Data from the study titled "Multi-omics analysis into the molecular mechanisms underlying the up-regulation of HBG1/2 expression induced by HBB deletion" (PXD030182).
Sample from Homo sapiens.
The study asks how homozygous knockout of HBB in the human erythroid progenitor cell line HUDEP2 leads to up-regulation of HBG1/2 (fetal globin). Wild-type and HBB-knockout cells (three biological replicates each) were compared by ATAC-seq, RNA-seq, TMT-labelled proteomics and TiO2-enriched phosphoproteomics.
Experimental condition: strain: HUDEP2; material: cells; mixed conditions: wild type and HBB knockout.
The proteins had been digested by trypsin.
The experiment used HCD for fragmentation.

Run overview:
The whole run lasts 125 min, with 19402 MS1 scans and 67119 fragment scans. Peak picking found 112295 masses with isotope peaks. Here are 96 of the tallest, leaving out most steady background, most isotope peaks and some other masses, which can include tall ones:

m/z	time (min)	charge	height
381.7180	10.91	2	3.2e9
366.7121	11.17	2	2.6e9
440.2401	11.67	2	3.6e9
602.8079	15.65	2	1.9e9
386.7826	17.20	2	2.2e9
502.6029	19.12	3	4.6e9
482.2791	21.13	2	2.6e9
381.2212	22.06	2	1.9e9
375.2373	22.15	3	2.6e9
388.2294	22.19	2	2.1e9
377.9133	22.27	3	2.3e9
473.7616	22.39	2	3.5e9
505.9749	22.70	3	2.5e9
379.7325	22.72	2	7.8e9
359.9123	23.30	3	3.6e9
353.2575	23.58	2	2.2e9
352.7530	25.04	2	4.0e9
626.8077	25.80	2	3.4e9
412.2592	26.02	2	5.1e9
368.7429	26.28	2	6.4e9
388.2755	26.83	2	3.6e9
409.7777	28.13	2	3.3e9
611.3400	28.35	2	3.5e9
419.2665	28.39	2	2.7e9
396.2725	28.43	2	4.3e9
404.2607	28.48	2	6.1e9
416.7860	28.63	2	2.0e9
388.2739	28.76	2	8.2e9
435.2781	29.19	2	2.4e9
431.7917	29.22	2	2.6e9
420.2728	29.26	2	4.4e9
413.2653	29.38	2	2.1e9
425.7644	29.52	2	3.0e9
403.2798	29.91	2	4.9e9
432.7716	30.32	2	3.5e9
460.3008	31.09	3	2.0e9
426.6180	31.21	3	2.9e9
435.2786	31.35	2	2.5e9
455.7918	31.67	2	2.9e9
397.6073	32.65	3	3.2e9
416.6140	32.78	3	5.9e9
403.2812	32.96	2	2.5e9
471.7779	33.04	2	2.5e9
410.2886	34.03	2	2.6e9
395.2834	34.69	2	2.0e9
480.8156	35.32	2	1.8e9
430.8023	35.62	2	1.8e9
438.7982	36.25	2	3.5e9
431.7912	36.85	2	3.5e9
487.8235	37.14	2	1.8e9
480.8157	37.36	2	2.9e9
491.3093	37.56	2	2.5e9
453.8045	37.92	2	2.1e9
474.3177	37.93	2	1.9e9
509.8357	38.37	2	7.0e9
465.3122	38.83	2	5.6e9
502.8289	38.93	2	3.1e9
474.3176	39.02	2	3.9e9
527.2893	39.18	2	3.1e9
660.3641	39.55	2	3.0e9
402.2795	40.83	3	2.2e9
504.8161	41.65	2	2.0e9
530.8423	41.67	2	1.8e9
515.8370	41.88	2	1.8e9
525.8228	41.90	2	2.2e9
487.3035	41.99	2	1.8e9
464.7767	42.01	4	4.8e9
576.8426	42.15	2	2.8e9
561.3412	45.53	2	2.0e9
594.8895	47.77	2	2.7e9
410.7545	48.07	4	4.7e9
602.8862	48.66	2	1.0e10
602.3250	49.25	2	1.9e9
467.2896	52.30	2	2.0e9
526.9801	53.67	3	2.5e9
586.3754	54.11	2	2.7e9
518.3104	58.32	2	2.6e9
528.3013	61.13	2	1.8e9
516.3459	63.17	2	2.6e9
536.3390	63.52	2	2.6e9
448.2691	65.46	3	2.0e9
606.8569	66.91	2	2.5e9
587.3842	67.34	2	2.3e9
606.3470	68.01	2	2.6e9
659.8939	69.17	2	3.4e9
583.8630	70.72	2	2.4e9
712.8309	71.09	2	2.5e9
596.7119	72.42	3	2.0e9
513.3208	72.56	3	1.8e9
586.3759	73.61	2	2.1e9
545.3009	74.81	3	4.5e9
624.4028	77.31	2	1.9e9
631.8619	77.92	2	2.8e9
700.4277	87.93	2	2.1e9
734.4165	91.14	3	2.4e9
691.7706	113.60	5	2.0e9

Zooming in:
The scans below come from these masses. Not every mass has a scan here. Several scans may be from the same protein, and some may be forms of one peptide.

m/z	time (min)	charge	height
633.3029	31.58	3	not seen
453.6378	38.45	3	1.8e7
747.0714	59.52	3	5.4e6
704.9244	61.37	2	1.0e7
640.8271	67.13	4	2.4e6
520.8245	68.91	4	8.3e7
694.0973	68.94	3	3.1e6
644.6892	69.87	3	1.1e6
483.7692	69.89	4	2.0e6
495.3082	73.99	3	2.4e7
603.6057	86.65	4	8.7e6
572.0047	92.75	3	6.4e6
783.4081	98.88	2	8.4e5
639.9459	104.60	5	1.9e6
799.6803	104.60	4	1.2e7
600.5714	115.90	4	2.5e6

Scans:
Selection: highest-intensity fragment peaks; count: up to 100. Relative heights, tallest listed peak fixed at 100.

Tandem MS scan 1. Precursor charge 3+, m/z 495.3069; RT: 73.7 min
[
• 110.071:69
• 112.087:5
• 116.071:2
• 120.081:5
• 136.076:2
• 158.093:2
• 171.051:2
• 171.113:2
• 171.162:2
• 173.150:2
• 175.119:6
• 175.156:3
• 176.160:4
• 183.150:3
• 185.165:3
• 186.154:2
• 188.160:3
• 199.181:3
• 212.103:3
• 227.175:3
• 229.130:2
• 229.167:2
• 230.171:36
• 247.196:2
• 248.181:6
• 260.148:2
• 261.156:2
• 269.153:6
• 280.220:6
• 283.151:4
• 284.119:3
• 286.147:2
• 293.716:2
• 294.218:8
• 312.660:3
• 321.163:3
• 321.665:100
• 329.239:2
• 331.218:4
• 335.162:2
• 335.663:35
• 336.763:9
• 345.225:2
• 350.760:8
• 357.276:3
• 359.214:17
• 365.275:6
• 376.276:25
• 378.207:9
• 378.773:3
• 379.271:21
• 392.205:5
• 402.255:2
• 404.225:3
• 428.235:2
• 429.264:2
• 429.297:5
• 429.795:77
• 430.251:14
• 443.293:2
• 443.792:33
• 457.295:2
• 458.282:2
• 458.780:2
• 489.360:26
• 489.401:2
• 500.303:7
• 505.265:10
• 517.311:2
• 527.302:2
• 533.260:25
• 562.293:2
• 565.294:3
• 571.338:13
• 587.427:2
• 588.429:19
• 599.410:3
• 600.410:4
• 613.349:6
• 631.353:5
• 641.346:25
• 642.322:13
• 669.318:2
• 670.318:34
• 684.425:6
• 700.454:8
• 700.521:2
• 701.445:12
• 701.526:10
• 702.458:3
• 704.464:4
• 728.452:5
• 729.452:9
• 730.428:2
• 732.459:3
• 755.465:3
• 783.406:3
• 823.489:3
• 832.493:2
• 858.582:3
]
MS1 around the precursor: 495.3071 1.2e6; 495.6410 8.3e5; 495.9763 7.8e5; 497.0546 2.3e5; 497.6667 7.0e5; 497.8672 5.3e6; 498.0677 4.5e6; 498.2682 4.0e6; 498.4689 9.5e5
Top candidate: [+229.1629]-EC[+71.0371]HLLVLK[+229.1629]
Estimated probability: 90%
Protein: CCR4-NOT transcription complex subunit 1 (CNOT1, A5YKK6)
Annotation:
376.276 y1
489.360 y2
588.429 y3
359.214 b1
533.260 b2
670.318 b3
335.663 b3^2+
783.406 b4
392.205 b4^2+
331.218 a1
505.265 a2
642.322 a3
110.071 immonium H
230.171 whole tag

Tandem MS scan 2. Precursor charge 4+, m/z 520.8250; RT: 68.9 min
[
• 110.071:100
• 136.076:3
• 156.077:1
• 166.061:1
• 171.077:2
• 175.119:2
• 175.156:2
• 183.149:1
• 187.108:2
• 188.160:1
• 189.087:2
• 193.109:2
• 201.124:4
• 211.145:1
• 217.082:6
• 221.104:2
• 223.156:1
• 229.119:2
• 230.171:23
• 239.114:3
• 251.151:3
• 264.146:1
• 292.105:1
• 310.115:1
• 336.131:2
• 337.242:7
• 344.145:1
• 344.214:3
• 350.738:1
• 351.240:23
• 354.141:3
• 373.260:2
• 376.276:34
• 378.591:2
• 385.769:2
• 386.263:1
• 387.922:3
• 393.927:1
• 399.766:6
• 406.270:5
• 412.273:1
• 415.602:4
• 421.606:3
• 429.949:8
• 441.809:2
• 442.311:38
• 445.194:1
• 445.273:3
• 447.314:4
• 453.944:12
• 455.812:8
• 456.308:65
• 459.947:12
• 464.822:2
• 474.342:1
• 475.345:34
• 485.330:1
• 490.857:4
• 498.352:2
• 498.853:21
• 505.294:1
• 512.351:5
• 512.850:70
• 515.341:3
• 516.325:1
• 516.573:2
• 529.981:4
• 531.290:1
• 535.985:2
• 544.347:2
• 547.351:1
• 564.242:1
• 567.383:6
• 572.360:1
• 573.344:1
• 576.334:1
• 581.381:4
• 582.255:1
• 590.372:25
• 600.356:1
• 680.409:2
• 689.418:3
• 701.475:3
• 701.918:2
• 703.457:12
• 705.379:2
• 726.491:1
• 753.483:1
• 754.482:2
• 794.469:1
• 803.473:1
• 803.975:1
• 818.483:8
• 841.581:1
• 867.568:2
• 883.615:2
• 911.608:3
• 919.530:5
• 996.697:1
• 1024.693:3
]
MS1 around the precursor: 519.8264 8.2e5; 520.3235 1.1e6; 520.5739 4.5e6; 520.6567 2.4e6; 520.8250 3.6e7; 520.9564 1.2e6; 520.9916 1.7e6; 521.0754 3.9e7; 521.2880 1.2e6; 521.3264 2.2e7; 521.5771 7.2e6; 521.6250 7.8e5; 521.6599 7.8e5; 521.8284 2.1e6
Top candidate: (tmt)-NK(tmt)PILHTDLDVK(tmt)
Estimated probability: 99%
Protein: CCR4-NOT transcription complex subunit 1 (CNOT1, A5YKK6)
Annotation:
376.276 y1
475.345 y2
590.372 y3
703.457 y4
818.483 y5
919.530 y6
344.214 b1
701.475 b2
351.240 b2^2+
399.766 b3^2+
911.608 b4
456.308 b4^2+
1024.693 b5
512.850 b5^2+
581.381 b6^2+
387.922 b6^3+
421.606 b7^3+
689.418 b8^2+
459.947 b8^3+
803.473 b10^2+
535.985 b10^3+
572.360 y3-H2O
573.344 y3-NH3
576.334 y8-H2O^2+
680.409 b8-H2O^2+
794.469 b10-H2O^2+
883.615 a4
996.697 a5
516.325 precursor-H2O^4+
516.573 precursor-NH3^4+
183.149 int(PI-CO)
189.087 int(TD-CO)
201.124 int(DL-CO)
211.145 int(PI)
217.082 int(TD)
221.104 int(HT-H2O)
223.156 int(LH-CO)
229.119 int(DL)
239.114 int(HT)
251.151 int(LH)
336.131 int(HTD-H2O)
344.145 int(DLD)
354.141 int(HTD)
445.194 int(TDLD)
110.071 immonium H
230.171 whole tag
803.975 b10^2+ iso1

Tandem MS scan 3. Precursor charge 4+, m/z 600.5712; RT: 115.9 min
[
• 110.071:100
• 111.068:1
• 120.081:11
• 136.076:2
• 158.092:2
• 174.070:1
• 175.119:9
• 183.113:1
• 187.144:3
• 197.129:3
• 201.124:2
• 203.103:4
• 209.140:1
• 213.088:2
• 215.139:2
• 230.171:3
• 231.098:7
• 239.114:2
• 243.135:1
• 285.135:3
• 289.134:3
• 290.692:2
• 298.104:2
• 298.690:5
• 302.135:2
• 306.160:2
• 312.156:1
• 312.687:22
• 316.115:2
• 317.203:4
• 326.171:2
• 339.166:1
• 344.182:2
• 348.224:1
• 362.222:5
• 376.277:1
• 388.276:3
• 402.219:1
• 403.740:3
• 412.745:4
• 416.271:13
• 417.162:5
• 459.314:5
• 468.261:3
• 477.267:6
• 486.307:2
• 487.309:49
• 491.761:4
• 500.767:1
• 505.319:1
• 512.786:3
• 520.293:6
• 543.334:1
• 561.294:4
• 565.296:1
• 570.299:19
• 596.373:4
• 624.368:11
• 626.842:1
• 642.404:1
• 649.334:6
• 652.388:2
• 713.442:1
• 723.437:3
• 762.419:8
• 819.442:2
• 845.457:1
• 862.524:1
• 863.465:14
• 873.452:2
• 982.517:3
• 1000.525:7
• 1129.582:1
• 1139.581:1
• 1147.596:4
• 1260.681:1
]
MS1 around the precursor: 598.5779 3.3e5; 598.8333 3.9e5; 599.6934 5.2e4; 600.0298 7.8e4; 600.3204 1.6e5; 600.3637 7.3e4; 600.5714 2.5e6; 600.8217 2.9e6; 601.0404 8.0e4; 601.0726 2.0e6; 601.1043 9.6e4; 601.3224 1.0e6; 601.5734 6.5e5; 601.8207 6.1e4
Top candidate: (tmt)-SVAHVTEADLFHTIETLMR
Estimated probability: 99%
Protein: CCR4-NOT transcription complex subunit 1 (CNOT1, A5YKK6)
Annotation:
175.119 y1
306.160 y2
520.293 y4
649.334 y5
762.419 y6
863.465 y7
1000.525 y8
500.767 y8^2+
1147.596 y9
1260.681 y10
317.203 b1
416.271 b2
487.309 b3
624.368 b4
312.687 b4^2+
723.437 b5
362.222 b5^2+
412.745 b6^2+
477.267 b7^2+
512.786 b8^2+
1139.581 b9
570.299 b9^2+
626.842 b10^2+
158.092 y1-NH3
289.134 y2-NH3
402.219 y3-NH3
845.457 y7-H2O
982.517 y8-H2O
491.761 y8-H2O^2+
1129.582 y9-H2O
565.296 y9-H2O^2+
403.740 b6-H2O^2+
468.261 b7-H2O^2+
561.294 b9-H2O^2+
388.276 a2
459.314 a3
596.373 a4
183.113 int(VT-H2O)
187.144 int(TI-CO)
197.129 int(TI-H2O)
201.124 int(VT)
203.103 int(TE-CO)
213.088 int(TE-H2O)
215.139 int(TI)
231.098 int(TE)
239.114 int(HT)
243.135 int(IE)
285.135 int(FH)
298.104 int(EAD-H2O)
302.135 int(TEA)
316.115 int(EAD)
326.171 int(TIE-H2O)
344.182 int(TIE)
417.162 int(TEAD)
110.071 immonium H
120.081 immonium F
230.171 whole tag

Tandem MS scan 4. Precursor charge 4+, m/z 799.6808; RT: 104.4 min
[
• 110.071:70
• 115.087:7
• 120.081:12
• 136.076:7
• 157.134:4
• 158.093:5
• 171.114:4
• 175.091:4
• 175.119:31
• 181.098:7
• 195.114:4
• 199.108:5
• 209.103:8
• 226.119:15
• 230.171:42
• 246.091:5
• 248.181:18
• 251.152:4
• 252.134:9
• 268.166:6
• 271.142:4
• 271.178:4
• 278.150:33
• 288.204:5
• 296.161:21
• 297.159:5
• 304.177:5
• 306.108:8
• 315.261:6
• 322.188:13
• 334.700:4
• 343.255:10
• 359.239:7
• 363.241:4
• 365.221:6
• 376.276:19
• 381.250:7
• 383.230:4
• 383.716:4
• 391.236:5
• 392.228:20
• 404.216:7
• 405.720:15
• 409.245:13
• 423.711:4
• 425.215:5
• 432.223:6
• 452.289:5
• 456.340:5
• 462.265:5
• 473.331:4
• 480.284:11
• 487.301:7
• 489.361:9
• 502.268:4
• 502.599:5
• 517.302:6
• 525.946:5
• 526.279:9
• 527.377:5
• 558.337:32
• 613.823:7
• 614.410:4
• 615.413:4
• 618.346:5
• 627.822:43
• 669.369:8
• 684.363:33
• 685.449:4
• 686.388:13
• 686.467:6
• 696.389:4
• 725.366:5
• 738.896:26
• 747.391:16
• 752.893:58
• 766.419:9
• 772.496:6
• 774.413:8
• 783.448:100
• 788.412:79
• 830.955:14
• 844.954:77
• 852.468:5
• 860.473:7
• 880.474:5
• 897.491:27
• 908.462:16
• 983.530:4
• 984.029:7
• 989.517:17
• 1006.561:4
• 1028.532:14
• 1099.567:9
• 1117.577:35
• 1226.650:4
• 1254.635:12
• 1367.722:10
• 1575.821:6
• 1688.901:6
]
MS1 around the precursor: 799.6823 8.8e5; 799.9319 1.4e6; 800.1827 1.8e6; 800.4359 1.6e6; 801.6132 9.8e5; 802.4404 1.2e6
Top candidate: [+229.1629]-C[+71.0371]ITELEQHLHAIPPTLAMNPQAQALR
Estimated probability: 90%
Protein: CCR4-NOT transcription complex subunit 1 (CNOT1, A5YKK6)
Annotation:
175.119 y1
288.204 y2
359.239 y3
487.301 y4
558.337 y5
686.388 y6
783.448 y7
392.228 y7^2+
897.491 y8
1028.532 y9
1099.567 y10
404.216 b1
517.302 b2
618.346 b3
747.391 b4
860.473 b5
989.517 b6
1117.577 b7
1254.635 b8
627.822 b8^2+
1367.722 b9
684.363 b9^2+
752.893 b10^2+
502.268 b10^3+
1575.821 b11
788.412 b11^2+
525.946 b11^3+
1688.901 b12
844.954 b12^2+
158.093 y1-NH3
271.178 y2-NH3
669.369 y6-NH3
766.419 y7-NH3
383.716 y7-NH3^2+
983.530 b15-H2O^2+
171.114 int(PT-CO)
181.098 int(PT-H2O)
195.114 int(PP)
199.108 int(PT)
209.103 int(HA)
226.119 int(PQ)
246.091 int(MN)
251.152 int(HL)
271.142 int(AQA)
278.150 int(PPT-H2O)
296.161 int(PPT)
322.188 int(LHA)
383.230 int(PTLA)
409.245 int(IPPT)
425.215 int(PQAQ)
480.284 int(PPTLA)
110.071 immonium H
230.171 whole tag
502.599 b10^3+ iso1
526.279 b11^3+ iso1
984.029 b15-H2O^2+ iso1

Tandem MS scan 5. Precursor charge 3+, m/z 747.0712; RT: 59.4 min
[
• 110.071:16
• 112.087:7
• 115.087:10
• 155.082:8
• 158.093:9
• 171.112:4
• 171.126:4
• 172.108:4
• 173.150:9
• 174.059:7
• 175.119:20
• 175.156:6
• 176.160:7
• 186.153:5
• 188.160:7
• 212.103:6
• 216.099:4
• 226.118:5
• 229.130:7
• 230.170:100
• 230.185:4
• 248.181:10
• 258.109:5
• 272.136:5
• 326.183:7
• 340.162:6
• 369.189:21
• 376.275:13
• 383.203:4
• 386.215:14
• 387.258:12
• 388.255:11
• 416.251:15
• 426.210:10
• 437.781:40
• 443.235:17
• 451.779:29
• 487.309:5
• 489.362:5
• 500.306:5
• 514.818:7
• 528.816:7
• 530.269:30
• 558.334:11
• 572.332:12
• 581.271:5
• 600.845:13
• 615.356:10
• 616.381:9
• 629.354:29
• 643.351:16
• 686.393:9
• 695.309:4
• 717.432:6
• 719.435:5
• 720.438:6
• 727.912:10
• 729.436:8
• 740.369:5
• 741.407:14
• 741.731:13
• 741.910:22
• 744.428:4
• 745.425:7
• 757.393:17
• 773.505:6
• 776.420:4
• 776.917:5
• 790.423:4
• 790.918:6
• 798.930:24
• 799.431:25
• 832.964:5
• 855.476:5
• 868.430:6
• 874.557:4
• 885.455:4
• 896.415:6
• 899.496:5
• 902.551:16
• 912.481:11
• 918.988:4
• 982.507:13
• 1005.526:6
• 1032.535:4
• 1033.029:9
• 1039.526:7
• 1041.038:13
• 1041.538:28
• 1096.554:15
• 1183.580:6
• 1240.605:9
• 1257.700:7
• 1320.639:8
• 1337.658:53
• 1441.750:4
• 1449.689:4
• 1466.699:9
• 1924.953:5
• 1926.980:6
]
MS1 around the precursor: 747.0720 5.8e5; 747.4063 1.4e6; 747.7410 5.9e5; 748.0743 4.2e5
Top candidate: (tmt)-WK(tmt)EPGSGGPQNLSGPGGR
Estimated probability: 99%
Protein: Nonsense-mediated mRNA decay factor SMG9 (SMG9, Q9H0W8)
Annotation:
175.119 y1
386.215 y4
443.235 y5
530.269 y6
643.351 y7
757.393 y8
885.455 y9
982.507 y10
1039.526 y11
1096.554 y12
1183.580 y13
1240.605 y14
1337.658 y15
1466.699 y16
912.481 y17^2+
416.251 b1
773.505 b2
387.258 b2^2+
902.551 b3
451.779 b3^2+
500.306 b4^2+
528.816 b5^2+
572.332 b6^2+
600.845 b7^2+
1257.700 b8
629.354 b8^2+
741.910 b10^2+
798.930 b11^2+
855.476 b12^2+
158.093 y1-NH3
272.136 y3-NH3
369.189 y4-NH3
426.210 y5-NH3
740.369 y8-NH3
868.430 y9-NH3
1320.639 y15-NH3
790.423 b11-NH3^2+
918.988 b14-NH3^2+
388.255 a1
874.557 a3
155.082 int(PG)
212.103 int(GGP)
226.118 int(PQ)
340.162 int(PQN)
487.309 int(K(tmt)E)
112.087 immonium R-NH3
230.170 whole tag
790.918 b11-NH3^2+ iso1
799.431 b11^2+ iso1

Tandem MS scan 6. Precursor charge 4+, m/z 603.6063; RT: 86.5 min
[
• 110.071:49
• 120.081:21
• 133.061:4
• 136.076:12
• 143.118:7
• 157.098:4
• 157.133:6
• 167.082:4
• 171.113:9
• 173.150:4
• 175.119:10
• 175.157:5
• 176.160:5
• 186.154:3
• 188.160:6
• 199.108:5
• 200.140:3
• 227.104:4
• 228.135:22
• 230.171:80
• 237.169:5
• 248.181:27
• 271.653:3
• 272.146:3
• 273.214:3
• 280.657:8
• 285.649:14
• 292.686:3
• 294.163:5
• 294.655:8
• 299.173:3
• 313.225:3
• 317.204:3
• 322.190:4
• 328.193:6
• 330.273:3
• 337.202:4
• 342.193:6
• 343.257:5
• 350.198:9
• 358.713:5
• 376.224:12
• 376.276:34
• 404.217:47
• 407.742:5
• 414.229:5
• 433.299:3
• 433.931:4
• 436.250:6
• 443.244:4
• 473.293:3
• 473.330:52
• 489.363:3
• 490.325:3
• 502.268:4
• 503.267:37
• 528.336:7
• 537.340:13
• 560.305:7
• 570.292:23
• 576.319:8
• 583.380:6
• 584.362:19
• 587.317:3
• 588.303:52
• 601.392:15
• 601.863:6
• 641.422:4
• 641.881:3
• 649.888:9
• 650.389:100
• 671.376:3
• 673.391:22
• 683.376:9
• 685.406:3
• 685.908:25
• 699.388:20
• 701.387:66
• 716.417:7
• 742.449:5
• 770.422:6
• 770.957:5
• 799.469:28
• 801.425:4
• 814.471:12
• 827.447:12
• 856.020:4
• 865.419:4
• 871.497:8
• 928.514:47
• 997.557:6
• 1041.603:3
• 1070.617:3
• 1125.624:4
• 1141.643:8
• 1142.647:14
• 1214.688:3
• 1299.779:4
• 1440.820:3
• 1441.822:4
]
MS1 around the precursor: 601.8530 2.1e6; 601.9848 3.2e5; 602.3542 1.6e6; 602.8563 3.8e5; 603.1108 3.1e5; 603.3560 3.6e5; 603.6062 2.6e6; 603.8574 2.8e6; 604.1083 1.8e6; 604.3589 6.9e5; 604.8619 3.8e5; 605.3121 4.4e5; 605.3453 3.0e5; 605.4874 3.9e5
Top candidate: [+229.1629]-C[+71.0371]PSILGGLAPEK[+229.1629]DQPK[+229.1629]
Estimated probability: 90%
Protein: CCR4-NOT transcription complex subunit 1 (CNOT1, A5YKK6)
Annotation:
376.276 y1
473.330 y2
237.169 y2^2+
601.392 y3
716.417 y4
358.713 y4^2+
537.340 y5^2+
601.863 y6^2+
1299.779 y7
650.389 y7^2+
433.931 y7^3+
685.908 y8^2+
742.449 y9^2+
770.957 y10^2+
799.469 y11^2+
856.020 y12^2+
404.217 b1
588.303 b3
701.387 b4
814.471 b5
871.497 b6
928.514 b7
1041.603 b8
583.380 y3-H2O
584.362 y3-NH3
292.686 y3-NH3^2+
699.388 y4-NH3
350.198 y4-NH3^2+
528.336 y5-H2O^2+
641.881 y7-NH3^2+
570.292 b3-H2O
683.376 b4-H2O
376.224 a1
560.305 a3
673.391 a4
143.118 int(LG-CO)
171.113 int(LG)
199.108 int(PE-CO)
227.104 int(PE)
228.135 int(LGG)
299.173 int(GGLA)
473.293 int(K[+229.1629]D)
827.447 int(PEK[+229.1629]DQ)
230.171 whole tag

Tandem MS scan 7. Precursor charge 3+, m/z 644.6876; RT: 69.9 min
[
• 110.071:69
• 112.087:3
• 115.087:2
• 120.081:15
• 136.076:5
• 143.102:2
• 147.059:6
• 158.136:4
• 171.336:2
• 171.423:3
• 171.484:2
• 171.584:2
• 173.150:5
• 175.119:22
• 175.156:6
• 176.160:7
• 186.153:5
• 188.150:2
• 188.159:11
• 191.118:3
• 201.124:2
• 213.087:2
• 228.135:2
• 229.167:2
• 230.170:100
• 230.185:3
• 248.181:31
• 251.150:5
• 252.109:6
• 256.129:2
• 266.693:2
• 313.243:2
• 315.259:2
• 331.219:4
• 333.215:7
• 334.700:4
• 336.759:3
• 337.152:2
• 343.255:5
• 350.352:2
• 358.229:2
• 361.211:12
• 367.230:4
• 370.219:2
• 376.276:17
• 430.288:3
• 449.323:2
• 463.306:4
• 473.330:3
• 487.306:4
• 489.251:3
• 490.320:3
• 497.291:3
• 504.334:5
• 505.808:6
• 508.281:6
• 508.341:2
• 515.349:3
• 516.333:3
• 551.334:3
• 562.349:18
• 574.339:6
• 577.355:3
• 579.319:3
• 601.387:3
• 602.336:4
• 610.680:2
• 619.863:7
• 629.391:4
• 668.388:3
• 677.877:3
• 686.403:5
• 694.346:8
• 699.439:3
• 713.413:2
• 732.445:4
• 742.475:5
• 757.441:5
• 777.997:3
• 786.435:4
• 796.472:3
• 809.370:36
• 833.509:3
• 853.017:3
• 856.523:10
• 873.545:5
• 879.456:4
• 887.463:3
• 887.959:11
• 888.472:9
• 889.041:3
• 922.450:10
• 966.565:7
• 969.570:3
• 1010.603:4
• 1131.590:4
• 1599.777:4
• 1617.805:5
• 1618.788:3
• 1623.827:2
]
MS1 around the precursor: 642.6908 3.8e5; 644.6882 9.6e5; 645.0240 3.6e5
Top candidate: (tmt)-MFADDLHNLNK(tmt)R
Estimated probability: 99%
Protein: Large ribosomal subunit protein mL51 (MRPL51, Q4U2R6)
Annotation:
175.119 y1
266.693 y2^2+
873.545 y5
1010.603 y6
505.808 y6^2+
562.349 y7^2+
619.863 y8^2+
786.435 y11^2+
361.211 b1
508.281 b2
579.319 b3
694.346 b4
809.370 b5
922.450 b6
515.349 y2-NH3
629.391 y3-NH3
742.475 y4-NH3
856.523 y5-NH3
497.291 y6-NH3^2+
333.215 a1
699.439 int(NLNK(tmt))
110.071 immonium H
112.087 immonium R-NH3
120.081 immonium F
230.170 whole tag

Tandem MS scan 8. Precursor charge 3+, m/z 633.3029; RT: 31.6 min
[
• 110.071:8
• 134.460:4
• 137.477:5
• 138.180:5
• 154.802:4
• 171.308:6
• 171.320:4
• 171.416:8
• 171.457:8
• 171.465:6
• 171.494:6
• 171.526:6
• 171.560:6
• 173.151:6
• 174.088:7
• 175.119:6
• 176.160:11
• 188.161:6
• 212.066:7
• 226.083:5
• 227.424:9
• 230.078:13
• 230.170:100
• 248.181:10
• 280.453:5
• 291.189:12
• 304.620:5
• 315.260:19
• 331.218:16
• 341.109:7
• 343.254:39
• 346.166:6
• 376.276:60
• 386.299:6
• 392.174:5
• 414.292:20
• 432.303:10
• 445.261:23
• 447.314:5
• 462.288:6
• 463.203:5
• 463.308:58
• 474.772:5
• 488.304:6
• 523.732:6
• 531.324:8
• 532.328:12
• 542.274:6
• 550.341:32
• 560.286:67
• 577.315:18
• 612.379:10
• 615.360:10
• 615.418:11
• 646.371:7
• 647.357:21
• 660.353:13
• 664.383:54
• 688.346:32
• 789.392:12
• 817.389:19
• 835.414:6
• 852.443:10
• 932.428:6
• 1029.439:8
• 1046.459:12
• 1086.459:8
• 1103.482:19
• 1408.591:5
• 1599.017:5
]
Top candidate: (tmt)-TNDQENDGMNSSK(tmt)
Estimated probability: 99%
Protein: Histone-lysine N-methyltransferase KMT5B (KMT5B, Q4FZB7)
Annotation:
376.276 y1
463.308 y2
550.341 y3
664.383 y4
852.443 y6
331.218 b1
445.261 b2
560.286 b3
688.346 b4
817.389 b5
1046.459 b7
1103.482 b8
532.328 y3-H2O
646.371 y4-H2O
647.357 y4-NH3
835.414 y6-NH3
542.274 b3-H2O
1029.439 b7-NH3
1086.459 b8-NH3
660.353 a4
789.392 a5
230.078 int(ND)
230.170 whole tag

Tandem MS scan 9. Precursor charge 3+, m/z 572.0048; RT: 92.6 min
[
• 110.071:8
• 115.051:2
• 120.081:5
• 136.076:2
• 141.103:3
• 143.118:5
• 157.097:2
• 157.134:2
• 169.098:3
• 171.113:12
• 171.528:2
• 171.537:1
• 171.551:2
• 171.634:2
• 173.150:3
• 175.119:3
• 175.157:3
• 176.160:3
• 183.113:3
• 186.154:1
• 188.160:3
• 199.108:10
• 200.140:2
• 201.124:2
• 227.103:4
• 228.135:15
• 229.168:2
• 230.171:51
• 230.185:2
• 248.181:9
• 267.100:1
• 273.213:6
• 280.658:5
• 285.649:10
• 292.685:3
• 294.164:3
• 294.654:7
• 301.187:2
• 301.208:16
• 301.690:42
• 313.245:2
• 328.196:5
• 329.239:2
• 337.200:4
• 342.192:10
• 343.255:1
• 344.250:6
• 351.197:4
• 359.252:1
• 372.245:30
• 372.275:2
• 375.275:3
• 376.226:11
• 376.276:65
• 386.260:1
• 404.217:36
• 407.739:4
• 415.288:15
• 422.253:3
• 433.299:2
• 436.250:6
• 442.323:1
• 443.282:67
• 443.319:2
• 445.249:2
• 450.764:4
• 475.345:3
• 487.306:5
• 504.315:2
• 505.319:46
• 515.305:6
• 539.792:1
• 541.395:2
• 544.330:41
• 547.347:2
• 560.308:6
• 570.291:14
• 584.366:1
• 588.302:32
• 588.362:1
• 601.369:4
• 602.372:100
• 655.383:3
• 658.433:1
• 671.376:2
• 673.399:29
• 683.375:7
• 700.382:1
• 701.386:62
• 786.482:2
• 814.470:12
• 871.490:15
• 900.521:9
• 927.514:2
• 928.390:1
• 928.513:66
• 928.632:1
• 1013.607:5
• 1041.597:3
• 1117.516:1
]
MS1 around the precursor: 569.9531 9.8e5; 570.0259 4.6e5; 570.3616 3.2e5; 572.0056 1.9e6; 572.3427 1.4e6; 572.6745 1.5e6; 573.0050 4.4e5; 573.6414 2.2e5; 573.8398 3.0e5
Compared with scan 6, this peptide measures about 697.40 Da lighter. The peaks in common include that scan's b1, b3, b4, b5, b6, b7, b8 and y1. Moved by the same mass, divided by the ion's charge: scan 6's y7 to 602.372 (y3 here), y7^2+ to 301.690 (y3^2+ here).
Top candidate: [+229.1629]-C[+71.0371]PSILGGLAPEK[+229.1629]
Estimated probability: 90%
Protein: CCR4-NOT transcription complex subunit 1 (CNOT1, A5YKK6)
Annotation:
376.276 y1
505.319 y2
602.372 y3
301.690 y3^2+
404.217 b1
588.302 b3
701.386 b4
814.470 b5
871.490 b6
928.513 b7
1041.597 b8
359.252 y1-NH3
487.306 y2-H2O
584.366 y3-H2O
292.685 y3-H2O^2+
570.291 b3-H2O
683.375 b4-H2O
376.226 a1
560.308 a3
900.521 a7
1013.607 a8
115.051 int(GG)
141.103 int(AP-CO)
143.118 int(LG-CO)
169.098 int(AP)
171.113 int(LG)
183.113 int(SI-H2O)
199.108 int(PE-CO)
201.124 int(SI)
227.103 int(PE)
228.135 int(LGG)
230.171 whole tag

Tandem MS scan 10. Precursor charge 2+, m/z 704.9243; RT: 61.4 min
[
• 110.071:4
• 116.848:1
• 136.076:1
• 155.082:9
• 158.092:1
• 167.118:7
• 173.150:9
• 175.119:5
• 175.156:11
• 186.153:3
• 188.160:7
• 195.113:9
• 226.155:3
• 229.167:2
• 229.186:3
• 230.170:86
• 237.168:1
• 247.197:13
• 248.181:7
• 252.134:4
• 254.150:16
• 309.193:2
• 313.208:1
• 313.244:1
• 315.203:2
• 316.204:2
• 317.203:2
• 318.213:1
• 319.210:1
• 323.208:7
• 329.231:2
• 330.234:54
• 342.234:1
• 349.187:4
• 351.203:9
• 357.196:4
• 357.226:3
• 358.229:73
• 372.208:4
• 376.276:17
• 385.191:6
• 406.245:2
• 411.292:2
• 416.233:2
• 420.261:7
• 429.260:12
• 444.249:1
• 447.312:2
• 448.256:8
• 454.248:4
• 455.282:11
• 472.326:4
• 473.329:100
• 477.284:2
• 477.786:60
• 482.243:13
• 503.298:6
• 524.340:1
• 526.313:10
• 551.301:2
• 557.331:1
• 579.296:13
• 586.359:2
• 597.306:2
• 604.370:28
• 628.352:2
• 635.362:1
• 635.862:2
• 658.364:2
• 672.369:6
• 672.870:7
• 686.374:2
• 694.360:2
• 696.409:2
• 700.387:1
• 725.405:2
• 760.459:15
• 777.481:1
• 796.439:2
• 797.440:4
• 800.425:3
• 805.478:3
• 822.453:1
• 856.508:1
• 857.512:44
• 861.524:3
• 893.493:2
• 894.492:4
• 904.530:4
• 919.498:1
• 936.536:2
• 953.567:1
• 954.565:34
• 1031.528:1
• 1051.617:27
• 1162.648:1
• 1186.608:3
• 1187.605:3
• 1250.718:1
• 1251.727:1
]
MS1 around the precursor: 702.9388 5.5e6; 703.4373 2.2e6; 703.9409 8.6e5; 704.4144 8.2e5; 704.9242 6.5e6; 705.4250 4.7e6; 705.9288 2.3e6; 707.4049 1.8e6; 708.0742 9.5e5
Top candidate: (tmt)-QPPPGVMPK(tmt)
Estimated probability: 99%
Protein: CCR4-NOT transcription complex subunit 1 (CNOT1, A5YKK6)
Annotation:
376.276 y1
473.329 y2
604.370 y3
760.459 y5
857.512 y6
429.260 y6^2+
954.565 y7
477.786 y7^2+
1051.617 y8
526.313 y8^2+
358.229 b1
455.282 b2
805.478 b6
586.359 y3-H2O
919.498 b7-NH3
330.234 a1
524.340 a3
777.481 a6
696.409 precursor-NH3^2+
155.082 int(PG)
167.118 int(PP-CO)
195.113 int(PP)
252.134 int(PPG)
254.150 int(PGV)
349.187 int(PPPG)
351.203 int(PPGV)
385.191 int(PGVM)
448.256 int(PPPGV)
482.243 int(PPGVM)
579.296 int(PPPGVM)
230.170 whole tag

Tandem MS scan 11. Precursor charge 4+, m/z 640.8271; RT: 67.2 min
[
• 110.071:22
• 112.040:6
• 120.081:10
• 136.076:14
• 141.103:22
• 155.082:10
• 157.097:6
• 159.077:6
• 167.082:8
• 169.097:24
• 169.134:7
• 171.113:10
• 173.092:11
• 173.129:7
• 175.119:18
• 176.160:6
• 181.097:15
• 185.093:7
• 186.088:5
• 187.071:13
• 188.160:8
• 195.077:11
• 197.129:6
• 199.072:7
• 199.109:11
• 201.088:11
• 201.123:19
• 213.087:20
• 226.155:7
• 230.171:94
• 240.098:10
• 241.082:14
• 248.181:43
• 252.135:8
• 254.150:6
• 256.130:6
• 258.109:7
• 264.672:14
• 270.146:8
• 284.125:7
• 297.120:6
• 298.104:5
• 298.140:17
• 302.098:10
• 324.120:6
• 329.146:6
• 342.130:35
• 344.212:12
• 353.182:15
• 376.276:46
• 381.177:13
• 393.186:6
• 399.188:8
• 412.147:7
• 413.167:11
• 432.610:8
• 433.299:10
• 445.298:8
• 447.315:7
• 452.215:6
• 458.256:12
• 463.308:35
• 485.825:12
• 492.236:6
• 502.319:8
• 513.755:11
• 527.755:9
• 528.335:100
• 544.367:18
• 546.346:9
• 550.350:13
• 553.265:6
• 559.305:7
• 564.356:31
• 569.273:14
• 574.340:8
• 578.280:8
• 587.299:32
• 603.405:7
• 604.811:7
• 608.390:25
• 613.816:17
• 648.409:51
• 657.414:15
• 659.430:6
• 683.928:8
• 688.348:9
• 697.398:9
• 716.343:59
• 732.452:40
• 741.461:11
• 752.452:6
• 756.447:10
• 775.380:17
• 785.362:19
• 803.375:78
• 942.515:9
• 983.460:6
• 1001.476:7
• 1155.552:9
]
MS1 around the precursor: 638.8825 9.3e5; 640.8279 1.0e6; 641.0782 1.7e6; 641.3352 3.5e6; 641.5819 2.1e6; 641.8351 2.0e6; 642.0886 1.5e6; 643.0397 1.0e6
Top candidate: no confident match

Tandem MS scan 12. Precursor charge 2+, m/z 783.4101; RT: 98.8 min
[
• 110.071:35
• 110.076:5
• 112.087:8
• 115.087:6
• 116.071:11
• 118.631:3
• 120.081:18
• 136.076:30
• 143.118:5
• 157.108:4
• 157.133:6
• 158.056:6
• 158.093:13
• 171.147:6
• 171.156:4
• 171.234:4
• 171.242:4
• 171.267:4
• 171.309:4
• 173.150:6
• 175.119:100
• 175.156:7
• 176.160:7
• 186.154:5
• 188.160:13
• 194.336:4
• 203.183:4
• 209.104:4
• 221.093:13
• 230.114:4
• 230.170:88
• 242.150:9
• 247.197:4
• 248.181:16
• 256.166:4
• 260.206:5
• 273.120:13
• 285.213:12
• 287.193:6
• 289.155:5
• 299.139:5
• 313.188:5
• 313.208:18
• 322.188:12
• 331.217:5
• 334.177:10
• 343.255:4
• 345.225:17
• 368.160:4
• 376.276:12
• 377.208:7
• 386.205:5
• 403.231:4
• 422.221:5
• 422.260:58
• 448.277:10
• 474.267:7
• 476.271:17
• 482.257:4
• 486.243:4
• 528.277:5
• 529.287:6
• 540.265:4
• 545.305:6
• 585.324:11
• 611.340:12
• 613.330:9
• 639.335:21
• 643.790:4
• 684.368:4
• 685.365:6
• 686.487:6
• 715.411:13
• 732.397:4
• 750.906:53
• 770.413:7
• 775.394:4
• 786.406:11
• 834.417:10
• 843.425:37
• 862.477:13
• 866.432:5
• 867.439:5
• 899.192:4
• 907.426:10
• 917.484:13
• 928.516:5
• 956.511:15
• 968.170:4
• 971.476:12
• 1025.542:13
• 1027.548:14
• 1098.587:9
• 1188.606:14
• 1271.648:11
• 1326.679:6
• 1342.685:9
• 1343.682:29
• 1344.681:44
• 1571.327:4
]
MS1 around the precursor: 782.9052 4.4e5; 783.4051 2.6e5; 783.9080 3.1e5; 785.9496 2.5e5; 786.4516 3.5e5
Top candidate: (tmt)-M(ox)YYFGIAALDR isolated at M+1
Estimated probability: 99%
Protein: CCR4-NOT transcription complex subunit 1 (CNOT1, A5YKK6)
Annotation:
175.119 y1
403.231 y3
474.267 y4
545.305 y5
715.411 y7
862.477 y8
1025.542 y9
1188.606 y10
377.208 b1
540.265 b2
907.426 b5
157.108 y1-H2O
158.093 y1-NH3
273.120 y2-NH3
386.205 y3-NH3
528.277 y5-NH3
476.271 b2-CH4SO
639.335 b3-CH4SO
786.406 b4-CH4SO
843.425 b5-CH4SO
956.511 b6-CH4SO
1027.548 b7-CH4SO
1098.587 b8-CH4SO
750.906 precursor-CH4SO^2+
242.150 int(GIA)
256.166 int(IAA)
313.188 int(GIAA)
368.160 int(YFG)
112.087 immonium R-NH3
120.081 immonium F
136.076 immonium Y
230.170 whole tag

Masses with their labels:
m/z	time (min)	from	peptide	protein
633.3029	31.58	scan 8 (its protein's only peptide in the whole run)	(tmt)-TNDQENDGMNSSK(tmt)	KMT5B (rests on one peptide)
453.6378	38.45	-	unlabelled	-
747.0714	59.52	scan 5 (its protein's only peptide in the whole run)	(tmt)-WK(tmt)EPGSGGPQNLSGPGGR	SMG9 (rests on one peptide)
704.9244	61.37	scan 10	(tmt)-QPPPGVMPK(tmt)	CNOT1
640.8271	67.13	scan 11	unlabelled	-
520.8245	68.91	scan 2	(tmt)-NK(tmt)PILHTDLDVK(tmt)	CNOT1
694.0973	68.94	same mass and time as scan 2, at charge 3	(tmt)-NK(tmt)PILHTDLDVK(tmt)	CNOT1
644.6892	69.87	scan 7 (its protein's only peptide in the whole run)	(tmt)-MFADDLHNLNK(tmt)R	MRPL51 (rests on one peptide)
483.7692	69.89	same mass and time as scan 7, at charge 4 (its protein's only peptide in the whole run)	(tmt)-MFADDLHNLNK(tmt)R	MRPL51 (rests on one peptide)
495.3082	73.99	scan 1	[+229.1629]-EC[+71.0371]HLLVLK[+229.1629]	CNOT1
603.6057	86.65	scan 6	[+229.1629]-C[+71.0371]PSILGGLAPEK[+229.1629]DQPK[+229.1629]	CNOT1
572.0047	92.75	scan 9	[+229.1629]-C[+71.0371]PSILGGLAPEK[+229.1629]	CNOT1
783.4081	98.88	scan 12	(tmt)-M(ox)YYFGIAALDR isolated at M+1	CNOT1
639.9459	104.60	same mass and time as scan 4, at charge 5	[+229.1629]-C[+71.0371]ITELEQHLHAIPPTLAMNPQAQALR	CNOT1
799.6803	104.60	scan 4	[+229.1629]-C[+71.0371]ITELEQHLHAIPPTLAMNPQAQALR	CNOT1
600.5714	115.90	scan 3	(tmt)-SVAHVTEADLFHTIETLMR	CNOT1

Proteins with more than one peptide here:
- Scans 1, 2, 3, 4, 6, 9, 10 and 12: 8 peptides of CCR4-NOT transcription complex subunit 1 (CNOT1, A5YKK6). These scans cover residues 624-639, 686-694, 950-960, 1207-1218, 1615-1640, 1686-1693 and 1775-1793 of its 2376 residues.